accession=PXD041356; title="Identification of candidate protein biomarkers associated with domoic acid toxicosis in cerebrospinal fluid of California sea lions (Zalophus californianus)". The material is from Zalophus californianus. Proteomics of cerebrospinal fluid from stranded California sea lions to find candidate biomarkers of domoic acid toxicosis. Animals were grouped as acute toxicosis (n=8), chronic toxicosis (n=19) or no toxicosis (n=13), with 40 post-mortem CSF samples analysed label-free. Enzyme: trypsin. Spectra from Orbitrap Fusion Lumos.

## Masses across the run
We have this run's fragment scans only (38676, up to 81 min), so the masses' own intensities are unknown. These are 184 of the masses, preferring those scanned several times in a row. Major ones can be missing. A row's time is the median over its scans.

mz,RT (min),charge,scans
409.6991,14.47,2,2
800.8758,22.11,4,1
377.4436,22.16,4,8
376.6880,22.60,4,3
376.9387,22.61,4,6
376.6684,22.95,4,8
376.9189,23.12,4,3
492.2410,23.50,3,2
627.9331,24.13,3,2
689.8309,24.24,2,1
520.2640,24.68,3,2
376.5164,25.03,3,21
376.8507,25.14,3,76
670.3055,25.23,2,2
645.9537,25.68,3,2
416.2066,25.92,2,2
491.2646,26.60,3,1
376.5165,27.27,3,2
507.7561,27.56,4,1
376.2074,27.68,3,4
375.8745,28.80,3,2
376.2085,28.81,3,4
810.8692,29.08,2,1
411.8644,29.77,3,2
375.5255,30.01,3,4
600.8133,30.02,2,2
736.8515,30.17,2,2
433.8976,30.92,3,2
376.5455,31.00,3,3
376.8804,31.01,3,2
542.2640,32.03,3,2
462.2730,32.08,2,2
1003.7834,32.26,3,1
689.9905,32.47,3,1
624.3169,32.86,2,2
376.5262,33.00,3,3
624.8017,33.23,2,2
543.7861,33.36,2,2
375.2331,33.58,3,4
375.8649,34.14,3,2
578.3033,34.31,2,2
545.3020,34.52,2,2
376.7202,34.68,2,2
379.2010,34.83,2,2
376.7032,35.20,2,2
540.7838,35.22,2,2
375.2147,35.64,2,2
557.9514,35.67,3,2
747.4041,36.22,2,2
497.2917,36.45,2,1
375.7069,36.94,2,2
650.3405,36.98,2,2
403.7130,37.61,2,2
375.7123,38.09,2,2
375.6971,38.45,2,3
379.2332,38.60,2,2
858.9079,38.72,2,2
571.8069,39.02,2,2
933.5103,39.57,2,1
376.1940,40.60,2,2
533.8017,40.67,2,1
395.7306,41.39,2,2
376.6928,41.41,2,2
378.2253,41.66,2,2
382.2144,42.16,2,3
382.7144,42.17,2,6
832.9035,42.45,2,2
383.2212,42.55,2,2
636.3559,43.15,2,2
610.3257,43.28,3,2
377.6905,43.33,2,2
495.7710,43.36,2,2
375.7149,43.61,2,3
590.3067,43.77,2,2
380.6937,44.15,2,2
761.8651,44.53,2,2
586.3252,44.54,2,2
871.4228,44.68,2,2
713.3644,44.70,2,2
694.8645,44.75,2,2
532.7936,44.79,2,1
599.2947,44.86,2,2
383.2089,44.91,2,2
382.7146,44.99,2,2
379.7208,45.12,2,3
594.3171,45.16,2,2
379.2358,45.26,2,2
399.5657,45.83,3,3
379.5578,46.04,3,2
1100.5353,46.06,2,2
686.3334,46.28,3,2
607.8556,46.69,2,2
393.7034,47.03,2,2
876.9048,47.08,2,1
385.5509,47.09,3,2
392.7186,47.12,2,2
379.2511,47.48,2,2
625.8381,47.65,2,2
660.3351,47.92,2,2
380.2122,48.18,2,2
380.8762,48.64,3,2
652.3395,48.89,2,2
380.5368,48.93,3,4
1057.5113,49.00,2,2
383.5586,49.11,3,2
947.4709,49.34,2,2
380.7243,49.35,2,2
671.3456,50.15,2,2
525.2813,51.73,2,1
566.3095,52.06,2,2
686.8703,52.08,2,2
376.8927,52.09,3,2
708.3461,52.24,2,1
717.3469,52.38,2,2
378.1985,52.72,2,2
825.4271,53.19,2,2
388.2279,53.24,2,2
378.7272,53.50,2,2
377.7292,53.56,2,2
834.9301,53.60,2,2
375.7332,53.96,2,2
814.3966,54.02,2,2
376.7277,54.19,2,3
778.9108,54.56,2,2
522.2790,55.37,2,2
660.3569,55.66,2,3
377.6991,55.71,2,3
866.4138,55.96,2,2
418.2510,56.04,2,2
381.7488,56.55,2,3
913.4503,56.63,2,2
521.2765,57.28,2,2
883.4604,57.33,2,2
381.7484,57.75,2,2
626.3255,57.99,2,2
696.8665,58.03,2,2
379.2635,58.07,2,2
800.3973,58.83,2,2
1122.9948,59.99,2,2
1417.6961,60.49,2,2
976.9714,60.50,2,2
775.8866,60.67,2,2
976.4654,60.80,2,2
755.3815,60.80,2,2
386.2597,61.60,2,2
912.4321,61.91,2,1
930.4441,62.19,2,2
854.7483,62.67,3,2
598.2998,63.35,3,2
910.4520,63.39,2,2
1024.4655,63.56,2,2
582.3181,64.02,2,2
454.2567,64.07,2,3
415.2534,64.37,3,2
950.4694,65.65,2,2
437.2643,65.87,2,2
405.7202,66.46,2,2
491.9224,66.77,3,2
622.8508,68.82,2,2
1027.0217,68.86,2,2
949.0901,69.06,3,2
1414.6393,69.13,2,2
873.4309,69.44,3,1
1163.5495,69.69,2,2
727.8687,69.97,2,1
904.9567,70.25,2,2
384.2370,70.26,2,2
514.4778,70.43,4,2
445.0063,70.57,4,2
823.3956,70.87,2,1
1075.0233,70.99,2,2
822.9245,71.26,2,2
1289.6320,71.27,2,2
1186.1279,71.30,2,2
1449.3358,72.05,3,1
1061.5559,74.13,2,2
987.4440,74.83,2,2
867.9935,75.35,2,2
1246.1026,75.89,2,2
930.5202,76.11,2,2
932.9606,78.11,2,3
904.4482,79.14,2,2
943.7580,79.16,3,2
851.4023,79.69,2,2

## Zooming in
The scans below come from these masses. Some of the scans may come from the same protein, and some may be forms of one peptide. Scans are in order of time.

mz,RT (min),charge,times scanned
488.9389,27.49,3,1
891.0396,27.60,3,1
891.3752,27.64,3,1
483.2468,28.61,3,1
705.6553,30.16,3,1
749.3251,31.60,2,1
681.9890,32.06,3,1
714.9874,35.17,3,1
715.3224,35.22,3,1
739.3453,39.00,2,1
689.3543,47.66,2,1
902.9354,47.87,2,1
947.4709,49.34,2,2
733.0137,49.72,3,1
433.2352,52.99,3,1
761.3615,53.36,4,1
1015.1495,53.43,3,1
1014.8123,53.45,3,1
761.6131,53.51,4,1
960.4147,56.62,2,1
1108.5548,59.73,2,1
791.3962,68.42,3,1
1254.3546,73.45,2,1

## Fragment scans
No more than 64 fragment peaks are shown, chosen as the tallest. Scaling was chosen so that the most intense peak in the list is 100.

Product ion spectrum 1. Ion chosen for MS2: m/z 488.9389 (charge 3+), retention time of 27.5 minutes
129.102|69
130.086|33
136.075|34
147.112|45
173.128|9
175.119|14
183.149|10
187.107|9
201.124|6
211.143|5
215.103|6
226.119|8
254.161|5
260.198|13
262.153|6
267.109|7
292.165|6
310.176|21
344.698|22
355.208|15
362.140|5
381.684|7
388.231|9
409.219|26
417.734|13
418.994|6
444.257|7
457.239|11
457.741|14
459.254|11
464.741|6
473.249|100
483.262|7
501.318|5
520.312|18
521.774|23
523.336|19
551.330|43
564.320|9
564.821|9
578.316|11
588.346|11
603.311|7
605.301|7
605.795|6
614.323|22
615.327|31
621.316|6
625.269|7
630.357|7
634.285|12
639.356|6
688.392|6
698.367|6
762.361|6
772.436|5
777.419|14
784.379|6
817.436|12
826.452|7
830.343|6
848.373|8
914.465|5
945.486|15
Peaks accounted for: 147.112 y1; 310.176 y2; 520.312 y4; 777.419 y6; 914.465 y7; 457.741 y7^2; 254.161 b2; 355.208 b3; 551.330 b5; 688.392 b6; 344.698 b6^2; 817.436 b7; 409.219 b7^2; 945.486 b8; 473.249 b8^2; 521.774 b9^2; 578.316 b10^2; 129.102 y1-18; 130.086 y1-17; 292.165 y2-18; 464.741 b8-17^2; 523.336 a5; 483.262 parent-17^3; 183.149 internal PL-28; 211.143 internal PL; 226.119 internal QP; 267.109 internal HE; 136.075 imm Y
Putative peptide: RPTPVHEQPLYK
Estimated probability: 0.99
Could also be: none found

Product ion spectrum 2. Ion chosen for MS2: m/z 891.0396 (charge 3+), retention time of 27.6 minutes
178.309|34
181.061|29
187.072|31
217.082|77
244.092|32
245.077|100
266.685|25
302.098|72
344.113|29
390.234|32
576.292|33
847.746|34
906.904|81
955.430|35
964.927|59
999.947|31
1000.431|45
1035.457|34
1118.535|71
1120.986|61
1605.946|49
Peaks accounted for: 390.234 y4; 576.292 y6; 1118.535 y11; 906.904 y18^2; 999.947 y20^2; 1035.457 y21^2; 1120.986 y24^2; 245.077 b2; 302.098 b3; 217.082 a2; 187.072 internal EG; 244.092 internal GEG
Putative peptide: DEGEGGGAADGAGDHQEPSQETGEATAK
Estimated probability: 0.90
Could also be: none found

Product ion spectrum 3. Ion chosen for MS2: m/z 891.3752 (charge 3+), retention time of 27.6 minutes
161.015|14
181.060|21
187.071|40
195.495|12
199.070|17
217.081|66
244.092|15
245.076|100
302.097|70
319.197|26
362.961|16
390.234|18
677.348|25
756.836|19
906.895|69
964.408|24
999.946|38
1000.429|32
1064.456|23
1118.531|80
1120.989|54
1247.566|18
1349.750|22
Peaks accounted for: 319.197 y3; 390.234 y4; 677.348 y7; 1118.531 y11; 1247.566 y12; 756.836 y14^2; 906.895 y18^2; 964.408 y19^2; 999.946 y20^2; 1120.989 y24^2; 245.076 b2; 302.097 b3; 217.081 a2; 187.071 internal EG; 244.092 internal GEG
Putative peptide: DEGEGGGAADGAGDHQEPSQETGEATAK selected as M+1
Estimated probability: 0.90
Could also be: none found

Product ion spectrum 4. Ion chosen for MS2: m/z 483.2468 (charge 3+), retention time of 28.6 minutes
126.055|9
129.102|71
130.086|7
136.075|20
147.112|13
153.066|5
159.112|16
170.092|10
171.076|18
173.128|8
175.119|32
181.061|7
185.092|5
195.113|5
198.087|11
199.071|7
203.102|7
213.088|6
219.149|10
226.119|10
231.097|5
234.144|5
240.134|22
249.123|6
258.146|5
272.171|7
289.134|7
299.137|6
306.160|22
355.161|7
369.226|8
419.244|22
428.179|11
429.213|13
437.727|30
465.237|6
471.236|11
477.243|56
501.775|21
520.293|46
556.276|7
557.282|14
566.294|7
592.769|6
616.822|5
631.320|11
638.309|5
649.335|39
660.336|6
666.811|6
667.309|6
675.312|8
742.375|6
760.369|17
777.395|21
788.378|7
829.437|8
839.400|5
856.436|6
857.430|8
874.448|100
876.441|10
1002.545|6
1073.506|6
Peaks accounted for: 175.119 y1; 306.160 y2; 419.244 y3; 520.293 y4; 649.335 y5; 777.395 y6; 874.448 y7; 437.727 y7^2; 1002.545 y8; 501.775 y8^2; 566.294 y9^2; 616.822 y10^2; 660.336 y11^2; 289.134 y2-17; 631.320 y5-18; 760.369 y6-17; 856.436 y7-18; 429.213 y7-17^2; 198.087 b2-18; 199.071 b2-17; 299.137 b3-18; 428.179 b4-18; 556.276 b5-18; 477.243 parent-18^3; 203.102 internal TE-28; 213.088 internal TE-18; 226.119 internal PQ; 231.097 internal TE; 240.134 internal EK-18; 258.146 internal EK; 355.161 internal PQE
Putative peptide: QSTEKPQETLMR
Estimated probability: 0.99
Could also be: none found

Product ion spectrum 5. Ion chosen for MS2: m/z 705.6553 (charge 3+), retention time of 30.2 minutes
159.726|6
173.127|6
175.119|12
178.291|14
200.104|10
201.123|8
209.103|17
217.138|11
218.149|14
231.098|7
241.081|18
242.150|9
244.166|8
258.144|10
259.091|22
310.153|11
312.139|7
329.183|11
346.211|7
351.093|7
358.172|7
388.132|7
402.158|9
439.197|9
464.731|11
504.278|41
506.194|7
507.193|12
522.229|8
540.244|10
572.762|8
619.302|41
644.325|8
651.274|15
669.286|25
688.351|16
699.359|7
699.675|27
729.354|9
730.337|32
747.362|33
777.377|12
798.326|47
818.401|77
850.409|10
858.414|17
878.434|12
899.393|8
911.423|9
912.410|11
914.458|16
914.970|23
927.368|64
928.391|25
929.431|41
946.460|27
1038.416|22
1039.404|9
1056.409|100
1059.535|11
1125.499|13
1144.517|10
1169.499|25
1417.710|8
Peaks accounted for: 218.149 y2; 346.211 y3; 504.278 y5; 619.302 y6; 747.362 y7; 818.401 y8; 946.460 y9; 1059.535 y10; 209.103 b2; 310.153 b3; 439.197 b4; 540.244 b5; 669.286 b6; 798.326 b7; 927.368 b8; 1056.409 b9; 1169.499 b10; 201.123 y2-17; 329.183 y3-17; 729.354 y7-18; 730.337 y7-17; 929.431 y9-17; 464.731 y9-18^2; 522.229 b5-18; 651.274 b6-18; 1038.416 b9-18; 200.104 internal QA; 231.098 internal TE; 241.081 internal EE-18; 242.150 internal LQ; 259.091 internal EE; 358.172 internal GTQA; 388.132 internal EEE
Putative peptide: AHTETEEEELQAQDGTQAK
Estimated probability: 0.99
Could also be: none found

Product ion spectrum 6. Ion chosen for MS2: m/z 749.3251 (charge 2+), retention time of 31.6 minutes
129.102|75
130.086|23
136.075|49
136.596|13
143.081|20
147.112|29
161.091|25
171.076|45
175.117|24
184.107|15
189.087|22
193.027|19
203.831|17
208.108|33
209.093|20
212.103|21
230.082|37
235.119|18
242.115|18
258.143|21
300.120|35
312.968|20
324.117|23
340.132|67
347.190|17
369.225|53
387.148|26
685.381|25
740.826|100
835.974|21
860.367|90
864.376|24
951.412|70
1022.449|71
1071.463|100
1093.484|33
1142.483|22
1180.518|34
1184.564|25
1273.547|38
Peaks accounted for: 147.112 y1; 347.190 y3; 864.376 y7; 951.412 y8; 1022.449 y9; 1093.484 y10; 1180.518 y11; 189.087 b2; 129.102 y1-18; 130.086 y1-17; 171.076 b2-18; 300.120 b3-18; 387.148 b4-18; 161.091 a2
Putative peptide: STESAASEMQEEAK
Estimated probability: 0.99
Could also be: none found

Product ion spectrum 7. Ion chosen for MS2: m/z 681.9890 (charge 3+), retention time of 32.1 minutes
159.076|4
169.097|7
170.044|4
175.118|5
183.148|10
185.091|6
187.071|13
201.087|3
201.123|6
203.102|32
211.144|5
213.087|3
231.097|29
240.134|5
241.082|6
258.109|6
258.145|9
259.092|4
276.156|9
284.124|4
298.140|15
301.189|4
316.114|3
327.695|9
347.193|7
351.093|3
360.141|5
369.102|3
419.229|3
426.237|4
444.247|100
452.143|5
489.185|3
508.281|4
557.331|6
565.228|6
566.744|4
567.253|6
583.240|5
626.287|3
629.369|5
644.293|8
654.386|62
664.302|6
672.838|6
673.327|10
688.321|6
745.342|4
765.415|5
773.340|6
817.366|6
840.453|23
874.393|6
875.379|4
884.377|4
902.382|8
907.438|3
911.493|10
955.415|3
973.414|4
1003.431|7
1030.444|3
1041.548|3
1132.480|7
Peaks accounted for: 276.156 y2; 347.193 y3; 444.247 y4; 557.331 y5; 654.386 y6; 327.695 y6^2; 840.453 y8; 911.493 y9; 231.097 b2; 360.141 b3; 489.185 b4; 688.321 b6; 817.366 b7; 874.393 b8; 1003.431 b9; 1132.480 b10; 566.744 b10^2; 258.145 y2-18; 426.237 y4-18; 765.415 y7-18; 213.087 b2-18; 875.379 b17-18^2; 203.102 a2; 159.076 internal EG-28; 169.097 internal PA; 183.148 internal PL-28; 187.071 internal EG; 201.087 internal AE; 211.144 internal PL; 241.082 internal EE-18; 258.109 internal AEG; 259.092 internal EE; 284.124 internal GEP; 298.140 internal PAE; 316.114 internal EGE; 508.281 internal PLPAE
Putative peptide: TEEEKAEGEEAGEPLPAEK selected as M+1
Estimated probability: 0.99
Could also be: none found

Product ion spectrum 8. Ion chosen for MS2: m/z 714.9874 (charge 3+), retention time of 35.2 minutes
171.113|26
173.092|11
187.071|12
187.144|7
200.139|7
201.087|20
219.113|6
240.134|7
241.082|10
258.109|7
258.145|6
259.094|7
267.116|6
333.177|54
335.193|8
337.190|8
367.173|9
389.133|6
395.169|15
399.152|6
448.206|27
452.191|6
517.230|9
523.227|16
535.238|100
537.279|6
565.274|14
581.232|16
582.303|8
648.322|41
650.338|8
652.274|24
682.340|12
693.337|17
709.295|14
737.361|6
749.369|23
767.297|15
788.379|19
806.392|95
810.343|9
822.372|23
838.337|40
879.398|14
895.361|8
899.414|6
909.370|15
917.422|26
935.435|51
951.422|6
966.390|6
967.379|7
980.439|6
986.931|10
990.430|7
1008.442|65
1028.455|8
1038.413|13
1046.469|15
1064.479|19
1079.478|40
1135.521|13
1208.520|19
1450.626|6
Peaks accounted for: 333.177 y3; 448.206 y4; 535.238 y5; 648.322 y6; 749.369 y7; 806.392 y8; 935.435 y9; 1064.479 y10; 1135.521 y11; 1450.626 y14; 986.931 y19^2; 171.113 b2; 565.274 b6; 693.337 b7; 822.372 b8; 879.398 b9; 1008.442 b10; 1079.478 b11; 1208.520 b12; 258.145 y2-18; 517.230 y5-18; 788.379 y8-18; 917.422 y9-18; 1046.469 y10-18; 990.430 b10-18; 537.279 a6; 173.092 internal EA-28; 187.071 internal AD; 201.087 internal EA; 241.082 internal EE-18; 258.109 internal QE; 259.094 internal EE; 389.133 internal SDGE; 395.169 internal HQE; 452.191 internal DAHQ
Putative peptide: GIADAHQEGEAEEGTISDGEK
Estimated probability: 0.99
Could also be: none found

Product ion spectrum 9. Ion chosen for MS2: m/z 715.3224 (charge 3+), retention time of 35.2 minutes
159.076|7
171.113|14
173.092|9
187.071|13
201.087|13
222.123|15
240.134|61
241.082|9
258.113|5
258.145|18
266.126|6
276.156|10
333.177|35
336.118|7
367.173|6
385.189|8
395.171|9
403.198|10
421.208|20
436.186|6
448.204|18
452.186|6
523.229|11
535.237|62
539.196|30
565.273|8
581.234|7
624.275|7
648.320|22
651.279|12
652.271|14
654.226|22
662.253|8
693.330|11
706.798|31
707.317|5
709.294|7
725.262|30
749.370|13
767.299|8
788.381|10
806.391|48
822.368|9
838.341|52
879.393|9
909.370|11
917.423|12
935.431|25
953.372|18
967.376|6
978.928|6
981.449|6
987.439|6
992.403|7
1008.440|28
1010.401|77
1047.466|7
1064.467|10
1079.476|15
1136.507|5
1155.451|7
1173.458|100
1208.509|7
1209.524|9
Peaks accounted for: 276.156 y2; 333.177 y3; 448.204 y4; 535.237 y5; 648.320 y6; 749.370 y7; 806.391 y8; 935.431 y9; 1064.467 y10; 171.113 b2; 565.273 b6; 693.330 b7; 822.368 b8; 879.393 b9; 1008.440 b10; 1079.476 b11; 1208.509 b12; 258.145 y2-18; 788.381 y8-18; 917.423 y9-18; 624.275 y12-17^2; 452.186 internal DAHQ
Putative peptide: GIADAHQEGEAEEGTISDGEK selected as M+1
Estimated probability: 0.99
Could also be: none found

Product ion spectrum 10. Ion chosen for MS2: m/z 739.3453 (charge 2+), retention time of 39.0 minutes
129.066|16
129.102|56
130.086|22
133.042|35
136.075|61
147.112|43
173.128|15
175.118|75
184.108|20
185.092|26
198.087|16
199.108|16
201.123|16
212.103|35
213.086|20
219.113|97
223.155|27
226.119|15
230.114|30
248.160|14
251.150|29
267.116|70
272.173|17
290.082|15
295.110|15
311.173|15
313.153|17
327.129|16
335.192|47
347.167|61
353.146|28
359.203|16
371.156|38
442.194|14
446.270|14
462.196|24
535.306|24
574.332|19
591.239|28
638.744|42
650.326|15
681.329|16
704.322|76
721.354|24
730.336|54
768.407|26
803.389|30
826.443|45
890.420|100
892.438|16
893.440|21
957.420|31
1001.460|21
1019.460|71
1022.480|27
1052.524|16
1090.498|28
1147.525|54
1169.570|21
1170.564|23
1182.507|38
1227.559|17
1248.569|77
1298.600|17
Peaks accounted for: 175.118 y1; 347.167 y3; 462.196 y4; 591.239 y5; 704.322 y6; 803.389 y7; 890.420 y8; 1019.460 y9; 1090.498 y10; 1147.525 y11; 1248.569 y12; 230.114 b2; 1001.460 y9-18; 212.103 b2-18; 213.086 b2-17; 313.153 b3-18; 371.156 b4-17; 442.194 b5-17; 730.336 parent-18^2; 129.066 internal GA
Putative peptide: QTTGAESVLEDGDR
Estimated probability: 0.99
Could also be: none found

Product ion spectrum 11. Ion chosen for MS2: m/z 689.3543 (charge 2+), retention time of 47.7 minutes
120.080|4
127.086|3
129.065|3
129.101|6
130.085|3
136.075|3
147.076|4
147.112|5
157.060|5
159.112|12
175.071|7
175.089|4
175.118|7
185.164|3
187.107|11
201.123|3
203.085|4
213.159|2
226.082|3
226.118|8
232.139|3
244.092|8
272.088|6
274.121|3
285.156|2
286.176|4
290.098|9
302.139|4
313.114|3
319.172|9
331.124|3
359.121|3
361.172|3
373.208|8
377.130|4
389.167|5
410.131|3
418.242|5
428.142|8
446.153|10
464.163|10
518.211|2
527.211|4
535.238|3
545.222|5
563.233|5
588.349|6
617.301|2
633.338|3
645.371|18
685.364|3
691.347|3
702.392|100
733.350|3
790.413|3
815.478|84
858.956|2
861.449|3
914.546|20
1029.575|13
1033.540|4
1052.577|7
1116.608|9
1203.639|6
Peaks accounted for: 147.112 y1; 691.347 y6; 790.413 y7; 1033.540 y10; 203.085 b2; 274.121 b3; 129.101 y1-18; 130.085 y1-17; 201.123 y2-17; 175.089 a2
Putative peptide: AMAAGSVVVQDMAK
Estimated probability: 0.55
Could also be: none found

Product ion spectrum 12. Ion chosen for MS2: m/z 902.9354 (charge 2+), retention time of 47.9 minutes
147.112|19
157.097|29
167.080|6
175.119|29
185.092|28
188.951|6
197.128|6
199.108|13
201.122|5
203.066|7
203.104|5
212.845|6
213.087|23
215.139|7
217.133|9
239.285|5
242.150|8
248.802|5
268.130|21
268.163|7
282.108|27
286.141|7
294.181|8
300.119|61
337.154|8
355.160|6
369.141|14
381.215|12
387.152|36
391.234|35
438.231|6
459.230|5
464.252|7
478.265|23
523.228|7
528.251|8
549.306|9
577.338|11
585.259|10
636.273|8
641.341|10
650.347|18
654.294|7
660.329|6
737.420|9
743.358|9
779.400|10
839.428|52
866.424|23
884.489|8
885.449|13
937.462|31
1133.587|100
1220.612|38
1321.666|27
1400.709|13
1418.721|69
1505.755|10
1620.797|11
Peaks accounted for: 147.112 y1; 294.181 y2; 391.234 y3; 478.265 y4; 549.306 y5; 650.347 y6; 779.400 y7; 866.424 y8; 937.462 y9; 1133.587 y11; 1220.612 y12; 1321.666 y13; 1418.721 y14; 1505.755 y15; 1620.797 y16; 185.092 b2; 300.119 b3; 387.152 b4; 585.259 b6; 1400.709 y14-18; 167.080 b2-18; 282.108 b3-18; 369.141 b4-18; 157.097 a2; 197.128 internal PV; 199.108 internal PT; 203.066 internal DS; 213.087 internal PD; 268.130 internal SPT-18; 286.141 internal SPT
Putative peptide: SPDSPTSPVASETASPFK
Estimated probability: 0.99
Could also be: none found

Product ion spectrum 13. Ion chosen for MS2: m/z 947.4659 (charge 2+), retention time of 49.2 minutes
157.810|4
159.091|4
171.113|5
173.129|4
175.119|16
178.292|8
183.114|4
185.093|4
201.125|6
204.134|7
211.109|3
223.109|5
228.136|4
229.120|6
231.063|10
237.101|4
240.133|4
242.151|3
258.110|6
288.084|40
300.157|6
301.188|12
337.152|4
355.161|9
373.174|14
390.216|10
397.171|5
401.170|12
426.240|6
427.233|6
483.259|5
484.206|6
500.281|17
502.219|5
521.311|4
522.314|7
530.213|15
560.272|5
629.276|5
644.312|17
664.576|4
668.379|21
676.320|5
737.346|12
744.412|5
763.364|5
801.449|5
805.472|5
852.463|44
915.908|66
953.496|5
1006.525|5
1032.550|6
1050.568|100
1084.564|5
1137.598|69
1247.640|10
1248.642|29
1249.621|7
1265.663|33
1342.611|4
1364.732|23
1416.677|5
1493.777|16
Peaks accounted for: 175.119 y1; 500.281 y4; 668.379 y6; 852.463 y8; 953.496 y9; 1050.568 y10; 1137.598 y11; 1265.663 y12; 1364.732 y13; 1493.777 y14; 231.063 b2; 288.084 b3; 401.170 b4; 530.213 b5; 629.276 b6; 483.259 y4-17; 1032.550 y10-18; 1247.640 y12-18; 1248.642 y12-17; 373.174 a4; 502.219 a5; 171.113 internal GI; 185.093 internal SP; 201.125 internal EV-28; 211.109 internal EV-18; 228.136 internal VQ; 229.120 internal EV; 300.157 internal GIE
Putative peptide: DDGIEVQSPTPSPAPVER
Estimated probability: 0.99
Could also be: none found

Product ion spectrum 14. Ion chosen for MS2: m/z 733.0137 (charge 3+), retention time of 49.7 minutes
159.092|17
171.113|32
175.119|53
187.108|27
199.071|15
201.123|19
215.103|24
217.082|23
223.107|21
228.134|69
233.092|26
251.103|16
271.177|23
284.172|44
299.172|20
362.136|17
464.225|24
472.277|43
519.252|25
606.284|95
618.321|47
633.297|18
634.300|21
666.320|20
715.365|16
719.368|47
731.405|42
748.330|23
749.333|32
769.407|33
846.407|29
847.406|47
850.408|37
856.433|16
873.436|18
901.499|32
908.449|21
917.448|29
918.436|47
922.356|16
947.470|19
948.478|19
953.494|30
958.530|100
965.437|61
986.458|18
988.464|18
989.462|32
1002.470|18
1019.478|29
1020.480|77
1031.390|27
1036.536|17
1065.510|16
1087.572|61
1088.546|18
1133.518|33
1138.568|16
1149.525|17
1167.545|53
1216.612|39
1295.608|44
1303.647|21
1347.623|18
Peaks accounted for: 175.119 y1; 519.252 y4; 606.284 y5; 719.368 y6; 850.408 y7; 965.437 y8; 464.225 b5; 846.407 b9; 917.448 b10; 1133.518 b12; 1347.623 b14; 228.134 a3
Putative peptide: APSAHPEGVASEVDMLSSQER
Estimated probability: 0.99
Could also be: none found
Further peaks fit a co-eluting peptide: AVGAFTAVDSFDHK/2 at m/z 732.86, with 171.113 b2; 284.172 y2; 299.172 b4; 618.321 b7; 633.297 y5; 748.330 y6; 918.436 y8; 1019.478 y9

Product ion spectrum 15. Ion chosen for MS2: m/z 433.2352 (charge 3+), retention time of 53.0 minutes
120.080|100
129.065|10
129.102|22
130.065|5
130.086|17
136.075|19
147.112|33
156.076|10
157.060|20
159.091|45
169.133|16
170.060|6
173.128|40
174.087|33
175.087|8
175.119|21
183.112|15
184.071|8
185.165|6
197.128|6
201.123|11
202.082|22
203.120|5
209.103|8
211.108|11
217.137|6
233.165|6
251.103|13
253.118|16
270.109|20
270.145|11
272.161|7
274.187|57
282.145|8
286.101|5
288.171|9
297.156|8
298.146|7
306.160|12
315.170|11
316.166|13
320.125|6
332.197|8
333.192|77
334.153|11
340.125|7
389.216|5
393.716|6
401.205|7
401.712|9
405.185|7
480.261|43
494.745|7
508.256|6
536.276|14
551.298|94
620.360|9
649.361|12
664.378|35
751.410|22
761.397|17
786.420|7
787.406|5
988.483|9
Peaks accounted for: 175.119 y1; 274.187 y2; 389.216 y3; 536.276 y4; 649.361 y5; 786.420 y6; 393.716 y6^2; 988.483 y8; 494.745 y8^2; 316.166 b6-18^2; 340.125 internal SDH; 120.080 imm F
Putative peptide: LPVSDHIFDVR
Estimated probability: 0.99
Could also be: none found

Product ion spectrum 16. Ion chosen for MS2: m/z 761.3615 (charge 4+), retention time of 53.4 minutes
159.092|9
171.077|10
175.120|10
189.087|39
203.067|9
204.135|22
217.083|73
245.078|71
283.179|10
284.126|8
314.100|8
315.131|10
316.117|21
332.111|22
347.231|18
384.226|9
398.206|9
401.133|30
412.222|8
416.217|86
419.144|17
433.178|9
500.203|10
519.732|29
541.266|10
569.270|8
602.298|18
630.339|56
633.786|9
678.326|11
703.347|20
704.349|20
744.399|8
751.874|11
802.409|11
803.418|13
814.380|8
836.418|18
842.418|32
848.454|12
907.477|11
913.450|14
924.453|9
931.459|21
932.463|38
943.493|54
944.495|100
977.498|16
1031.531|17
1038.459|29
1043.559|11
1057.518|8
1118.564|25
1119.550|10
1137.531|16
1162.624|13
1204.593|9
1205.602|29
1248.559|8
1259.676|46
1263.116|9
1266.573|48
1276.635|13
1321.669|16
Peaks accounted for: 347.231 y3; 848.454 y7; 977.498 y8; 1162.624 y10; 1259.676 y11; 630.339 y11^2; 744.399 y13^2; 924.453 y17^2; 1057.518 y19^2; 1263.116 y24^2; 842.418 y24^3; 217.083 b2; 332.111 b3; 419.144 b4; 416.217 y7-17^2; 836.418 y15-18^2; 1205.602 y23-18^2; 314.100 b3-18; 401.133 b4-18; 500.203 b5-18; 189.087 a2; 203.067 internal DS; 245.078 internal ED; 283.179 internal PGK; 284.126 internal EPG; 412.222 internal EPGK; 541.266 internal PGKEE; 159.092 imm W
Putative peptide: SEDSVPGSGIEHSASDVEPGKEESWVSIK
Estimated probability: 0.90
Could also be: none found

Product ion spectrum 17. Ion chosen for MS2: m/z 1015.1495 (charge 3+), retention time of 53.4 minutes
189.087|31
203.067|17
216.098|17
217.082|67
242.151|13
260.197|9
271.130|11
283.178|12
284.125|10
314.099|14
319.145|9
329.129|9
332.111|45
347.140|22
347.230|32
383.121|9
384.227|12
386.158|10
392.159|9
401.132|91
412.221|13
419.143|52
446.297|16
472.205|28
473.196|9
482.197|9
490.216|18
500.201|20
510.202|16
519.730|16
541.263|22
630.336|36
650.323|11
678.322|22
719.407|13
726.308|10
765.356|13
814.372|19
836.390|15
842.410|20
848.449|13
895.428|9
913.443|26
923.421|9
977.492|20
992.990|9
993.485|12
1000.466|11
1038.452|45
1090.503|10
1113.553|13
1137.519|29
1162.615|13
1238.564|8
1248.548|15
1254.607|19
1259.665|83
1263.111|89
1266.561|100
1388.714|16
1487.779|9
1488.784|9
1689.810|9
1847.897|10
Peaks accounted for: 260.197 y2; 347.230 y3; 446.297 y4; 719.407 y6; 848.449 y7; 977.492 y8; 1162.615 y10; 1259.665 y11; 630.336 y11^2; 1388.714 y12; 1487.779 y13; 1689.810 y15; 1847.897 y17; 992.990 y18^2; 1263.111 y24^2; 217.082 b2; 332.111 b3; 419.143 b4; 1254.607 y24-17^2; 314.099 b3-18; 401.132 b4-18; 500.201 b5-18; 189.087 a2; 203.067 internal DS; 283.178 internal PGK; 284.125 internal EPG; 412.221 internal EPGK; 541.263 internal PGKEE; 993.485 y18^2 isotope; 1488.784 y13 isotope
Putative peptide: SEDSVPGSGIEHSASDVEPGKEESWVSIK selected as M+1
Estimated probability: 0.99
Could also be: none found

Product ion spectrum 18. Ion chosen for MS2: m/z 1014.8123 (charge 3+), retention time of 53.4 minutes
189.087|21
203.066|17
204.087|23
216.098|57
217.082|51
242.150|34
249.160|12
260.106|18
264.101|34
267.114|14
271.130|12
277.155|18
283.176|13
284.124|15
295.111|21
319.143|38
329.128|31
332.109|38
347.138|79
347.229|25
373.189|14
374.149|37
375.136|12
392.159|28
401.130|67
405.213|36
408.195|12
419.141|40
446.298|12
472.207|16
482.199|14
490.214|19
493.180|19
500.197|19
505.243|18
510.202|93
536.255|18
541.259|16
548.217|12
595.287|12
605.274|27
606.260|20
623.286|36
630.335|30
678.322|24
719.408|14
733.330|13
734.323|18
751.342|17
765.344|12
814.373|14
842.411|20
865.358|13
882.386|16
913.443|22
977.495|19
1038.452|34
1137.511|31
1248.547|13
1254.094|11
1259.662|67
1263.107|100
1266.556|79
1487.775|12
Same neutral mass as scan 16, at another charge and at about the same time. Shared peaks include scan 16's b2, b3, b4, y3, y8, y11, y11^2 and y24^2.
Peaks accounted for: 347.229 y3; 446.298 y4; 719.408 y6; 977.495 y8; 1259.662 y11; 630.335 y11^2; 1487.775 y13; 1263.107 y24^2; 217.082 b2; 332.109 b3; 419.141 b4; 401.130 b4-18; 500.197 b5-18; 189.087 a2; 283.176 internal PGK; 284.124 internal EPG; 373.189 internal SWV; 541.259 internal PGKEE
Putative peptide: SEDSVPGSGIEHSASDVEPGKEESWVSIK
Estimated probability: 0.90
Could also be: none found

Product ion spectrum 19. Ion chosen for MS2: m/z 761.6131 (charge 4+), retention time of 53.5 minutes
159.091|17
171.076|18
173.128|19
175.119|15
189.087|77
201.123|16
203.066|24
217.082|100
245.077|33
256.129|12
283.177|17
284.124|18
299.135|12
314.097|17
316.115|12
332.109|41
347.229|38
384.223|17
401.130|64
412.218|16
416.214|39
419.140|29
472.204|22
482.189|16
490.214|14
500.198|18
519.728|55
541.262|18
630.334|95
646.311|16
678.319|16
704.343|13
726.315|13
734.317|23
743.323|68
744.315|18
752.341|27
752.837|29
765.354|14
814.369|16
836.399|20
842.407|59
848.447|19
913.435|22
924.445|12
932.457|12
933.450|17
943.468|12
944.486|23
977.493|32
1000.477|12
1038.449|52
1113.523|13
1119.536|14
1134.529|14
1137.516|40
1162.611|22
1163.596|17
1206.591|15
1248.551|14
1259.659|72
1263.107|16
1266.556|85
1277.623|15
Peaks accounted for: 347.229 y3; 848.447 y7; 977.493 y8; 1162.611 y10; 1259.659 y11; 630.334 y11^2; 924.445 y17^2; 1263.107 y24^2; 842.407 y24^3; 217.082 b2; 332.109 b3; 419.140 b4; 416.214 y7-17^2; 314.097 b3-18; 401.130 b4-18; 500.198 b5-18; 189.087 a2; 173.128 internal SI-28; 201.123 internal SI; 203.066 internal DS; 245.077 internal ED; 283.177 internal PGK; 284.124 internal EPG; 299.135 internal PGSG; 412.218 internal EPGK; 541.262 internal PGKEE; 159.091 imm W
Putative peptide: SEDSVPGSGIEHSASDVEPGKEESWVSIK selected as M+1
Estimated probability: 0.90
Could also be: none found

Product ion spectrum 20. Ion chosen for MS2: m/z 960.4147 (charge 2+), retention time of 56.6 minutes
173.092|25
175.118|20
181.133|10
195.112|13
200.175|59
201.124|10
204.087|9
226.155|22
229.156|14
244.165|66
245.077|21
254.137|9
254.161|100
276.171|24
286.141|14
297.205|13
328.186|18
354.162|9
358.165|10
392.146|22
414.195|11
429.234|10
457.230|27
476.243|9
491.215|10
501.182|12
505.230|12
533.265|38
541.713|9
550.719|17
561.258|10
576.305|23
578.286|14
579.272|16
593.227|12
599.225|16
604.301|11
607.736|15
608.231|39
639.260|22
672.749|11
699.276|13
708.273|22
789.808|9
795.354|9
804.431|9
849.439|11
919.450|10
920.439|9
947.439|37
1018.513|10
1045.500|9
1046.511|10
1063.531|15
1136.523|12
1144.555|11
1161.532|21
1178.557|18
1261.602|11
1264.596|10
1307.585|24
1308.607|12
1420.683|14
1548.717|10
Peaks accounted for: nothing assigned
Putative peptide: no peptide assigned

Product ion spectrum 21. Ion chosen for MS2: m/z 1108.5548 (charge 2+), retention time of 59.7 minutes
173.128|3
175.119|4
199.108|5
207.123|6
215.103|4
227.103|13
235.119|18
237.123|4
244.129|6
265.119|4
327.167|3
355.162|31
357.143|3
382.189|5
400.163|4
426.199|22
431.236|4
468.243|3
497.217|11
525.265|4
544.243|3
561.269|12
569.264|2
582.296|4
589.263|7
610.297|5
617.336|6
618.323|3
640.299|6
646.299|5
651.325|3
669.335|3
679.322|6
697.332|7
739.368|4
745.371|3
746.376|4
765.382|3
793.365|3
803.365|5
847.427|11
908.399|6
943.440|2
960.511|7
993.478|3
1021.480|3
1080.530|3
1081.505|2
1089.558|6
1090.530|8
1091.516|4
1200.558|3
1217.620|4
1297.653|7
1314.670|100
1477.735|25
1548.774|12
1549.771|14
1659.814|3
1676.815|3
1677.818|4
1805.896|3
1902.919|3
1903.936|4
Peaks accounted for: 175.119 y1; 431.236 y4; 617.336 y6; 746.376 y7; 847.427 y8; 960.511 y9; 1089.558 y10; 1217.620 y11; 1314.670 y12; 1477.735 y13; 1548.774 y14; 1676.815 y15; 1805.896 y16; 1902.919 y17; 215.103 b2; 739.368 b7; 1297.653 y12-17; 1659.814 y15-17; 943.440 y17-17^2; 199.108 internal PE-28; 227.103 internal PE; 355.162 internal PEQ; 426.199 internal PEQA; 468.243 internal PQEI; 589.263 internal PEQAY; 1549.771 y14 isotope; 1677.818 y15 isotope; 1903.936 y17 isotope
Putative peptide: VDVPEQAYPQEITESVNAAR
Estimated probability: 0.90
Could also be: none found

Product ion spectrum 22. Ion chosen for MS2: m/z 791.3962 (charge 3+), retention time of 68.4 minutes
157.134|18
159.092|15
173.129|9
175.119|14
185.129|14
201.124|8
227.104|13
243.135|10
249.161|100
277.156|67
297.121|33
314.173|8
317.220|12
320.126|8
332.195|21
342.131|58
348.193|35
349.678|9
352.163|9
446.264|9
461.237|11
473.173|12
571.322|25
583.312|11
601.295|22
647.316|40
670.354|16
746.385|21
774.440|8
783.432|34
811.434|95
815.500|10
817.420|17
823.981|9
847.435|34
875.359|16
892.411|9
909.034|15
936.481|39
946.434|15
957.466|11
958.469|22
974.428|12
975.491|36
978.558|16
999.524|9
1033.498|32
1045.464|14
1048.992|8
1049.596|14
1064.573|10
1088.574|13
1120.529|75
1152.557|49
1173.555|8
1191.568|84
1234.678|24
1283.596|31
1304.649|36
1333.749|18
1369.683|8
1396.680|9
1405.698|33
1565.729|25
Peaks accounted for: 332.195 y4; 461.237 y5; 647.316 y6; 746.385 y7; 847.435 y8; 975.491 y9; 1088.574 y10; 601.295 b5; 349.678 b6^2; 811.434 b7; 1152.557 b10; 1283.596 b11; 1396.680 b12; 201.124 y2-17; 958.469 y9-17; 342.131 internal PED; 473.173 internal PEDM; 159.092 imm W
Putative peptide: VREESPLPEDMIQTVWEGGAK selected as M+1
Estimated probability: 0.99
Could also be: none found

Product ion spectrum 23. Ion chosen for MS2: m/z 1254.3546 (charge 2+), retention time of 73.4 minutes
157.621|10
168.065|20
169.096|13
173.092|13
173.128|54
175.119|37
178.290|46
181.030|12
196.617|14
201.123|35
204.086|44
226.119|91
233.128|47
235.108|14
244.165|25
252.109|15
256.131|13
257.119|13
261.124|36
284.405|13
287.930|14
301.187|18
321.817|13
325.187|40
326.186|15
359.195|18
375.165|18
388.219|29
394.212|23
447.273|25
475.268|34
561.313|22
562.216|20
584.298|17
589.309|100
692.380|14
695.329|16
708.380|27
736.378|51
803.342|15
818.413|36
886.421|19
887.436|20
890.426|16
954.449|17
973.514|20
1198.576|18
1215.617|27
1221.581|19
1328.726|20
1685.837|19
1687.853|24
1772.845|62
Peaks accounted for: nothing assigned
Putative peptide: not identified

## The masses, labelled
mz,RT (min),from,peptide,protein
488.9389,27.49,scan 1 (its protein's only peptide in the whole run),RPTPVHEQPLYK,MRPL37 (rests on one peptide)
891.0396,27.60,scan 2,DEGEGGGAADGAGDHQEPSQETGEATAK,AKAP12
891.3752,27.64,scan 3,DEGEGGGAADGAGDHQEPSQETGEATAK selected as M+1,AKAP12
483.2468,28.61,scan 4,QSTEKPQETLMR,AKAP12
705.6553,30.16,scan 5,AHTETEEEELQAQDGTQAK,AKAP12
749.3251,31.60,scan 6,STESAASEMQEEAK,AKAP12
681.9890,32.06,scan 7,TEEEKAEGEEAGEPLPAEK selected as M+1,AKAP12
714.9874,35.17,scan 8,GIADAHQEGEAEEGTISDGEK,AKAP12
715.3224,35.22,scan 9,GIADAHQEGEAEEGTISDGEK selected as M+1,AKAP12
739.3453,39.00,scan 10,QTTGAESVLEDGDR,AKAP12
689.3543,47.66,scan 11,AMAAGSVVVQDMAK (uncertain),"AKAP12, if the peptide is right"
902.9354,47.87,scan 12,SPDSPTSPVASETASPFK,AKAP12
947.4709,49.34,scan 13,DDGIEVQSPTPSPAPVER,AKAP12
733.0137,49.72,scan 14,APSAHPEGVASEVDMLSSQER,AKAP12
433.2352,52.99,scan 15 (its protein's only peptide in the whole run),LPVSDHIFDVR,MAN2B1 (rests on one peptide)
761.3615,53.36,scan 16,SEDSVPGSGIEHSASDVEPGKEESWVSIK,AKAP12
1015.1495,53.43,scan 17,SEDSVPGSGIEHSASDVEPGKEESWVSIK selected as M+1,AKAP12
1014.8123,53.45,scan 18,SEDSVPGSGIEHSASDVEPGKEESWVSIK,AKAP12
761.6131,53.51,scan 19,SEDSVPGSGIEHSASDVEPGKEESWVSIK selected as M+1,AKAP12
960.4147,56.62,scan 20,unknown,-
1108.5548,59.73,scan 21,VDVPEQAYPQEITESVNAAR,AKAP12
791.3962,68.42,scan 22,VREESPLPEDMIQTVWEGGAK selected as M+1,AKAP12
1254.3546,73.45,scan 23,unknown,-

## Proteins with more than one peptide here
- Scans 2, 3, 4, 5, 6, 7, 8, 9, 10, 12, 13, 14, 16, 17, 18, 19, 21 and 22: 13 peptides of A-kinase anchor protein 12 isoform X1 (AKAP12, A0A6J2DSF3). These scans cover residues 190-217, 223-234, 268-285, 338-357, 408-426, 468-488, 562-582, 625-638, 760-788, 1029-1049, 1296-1313, 1566-1584 and 1637-1650 of its 1751 residues. Scan 11 may belong here too.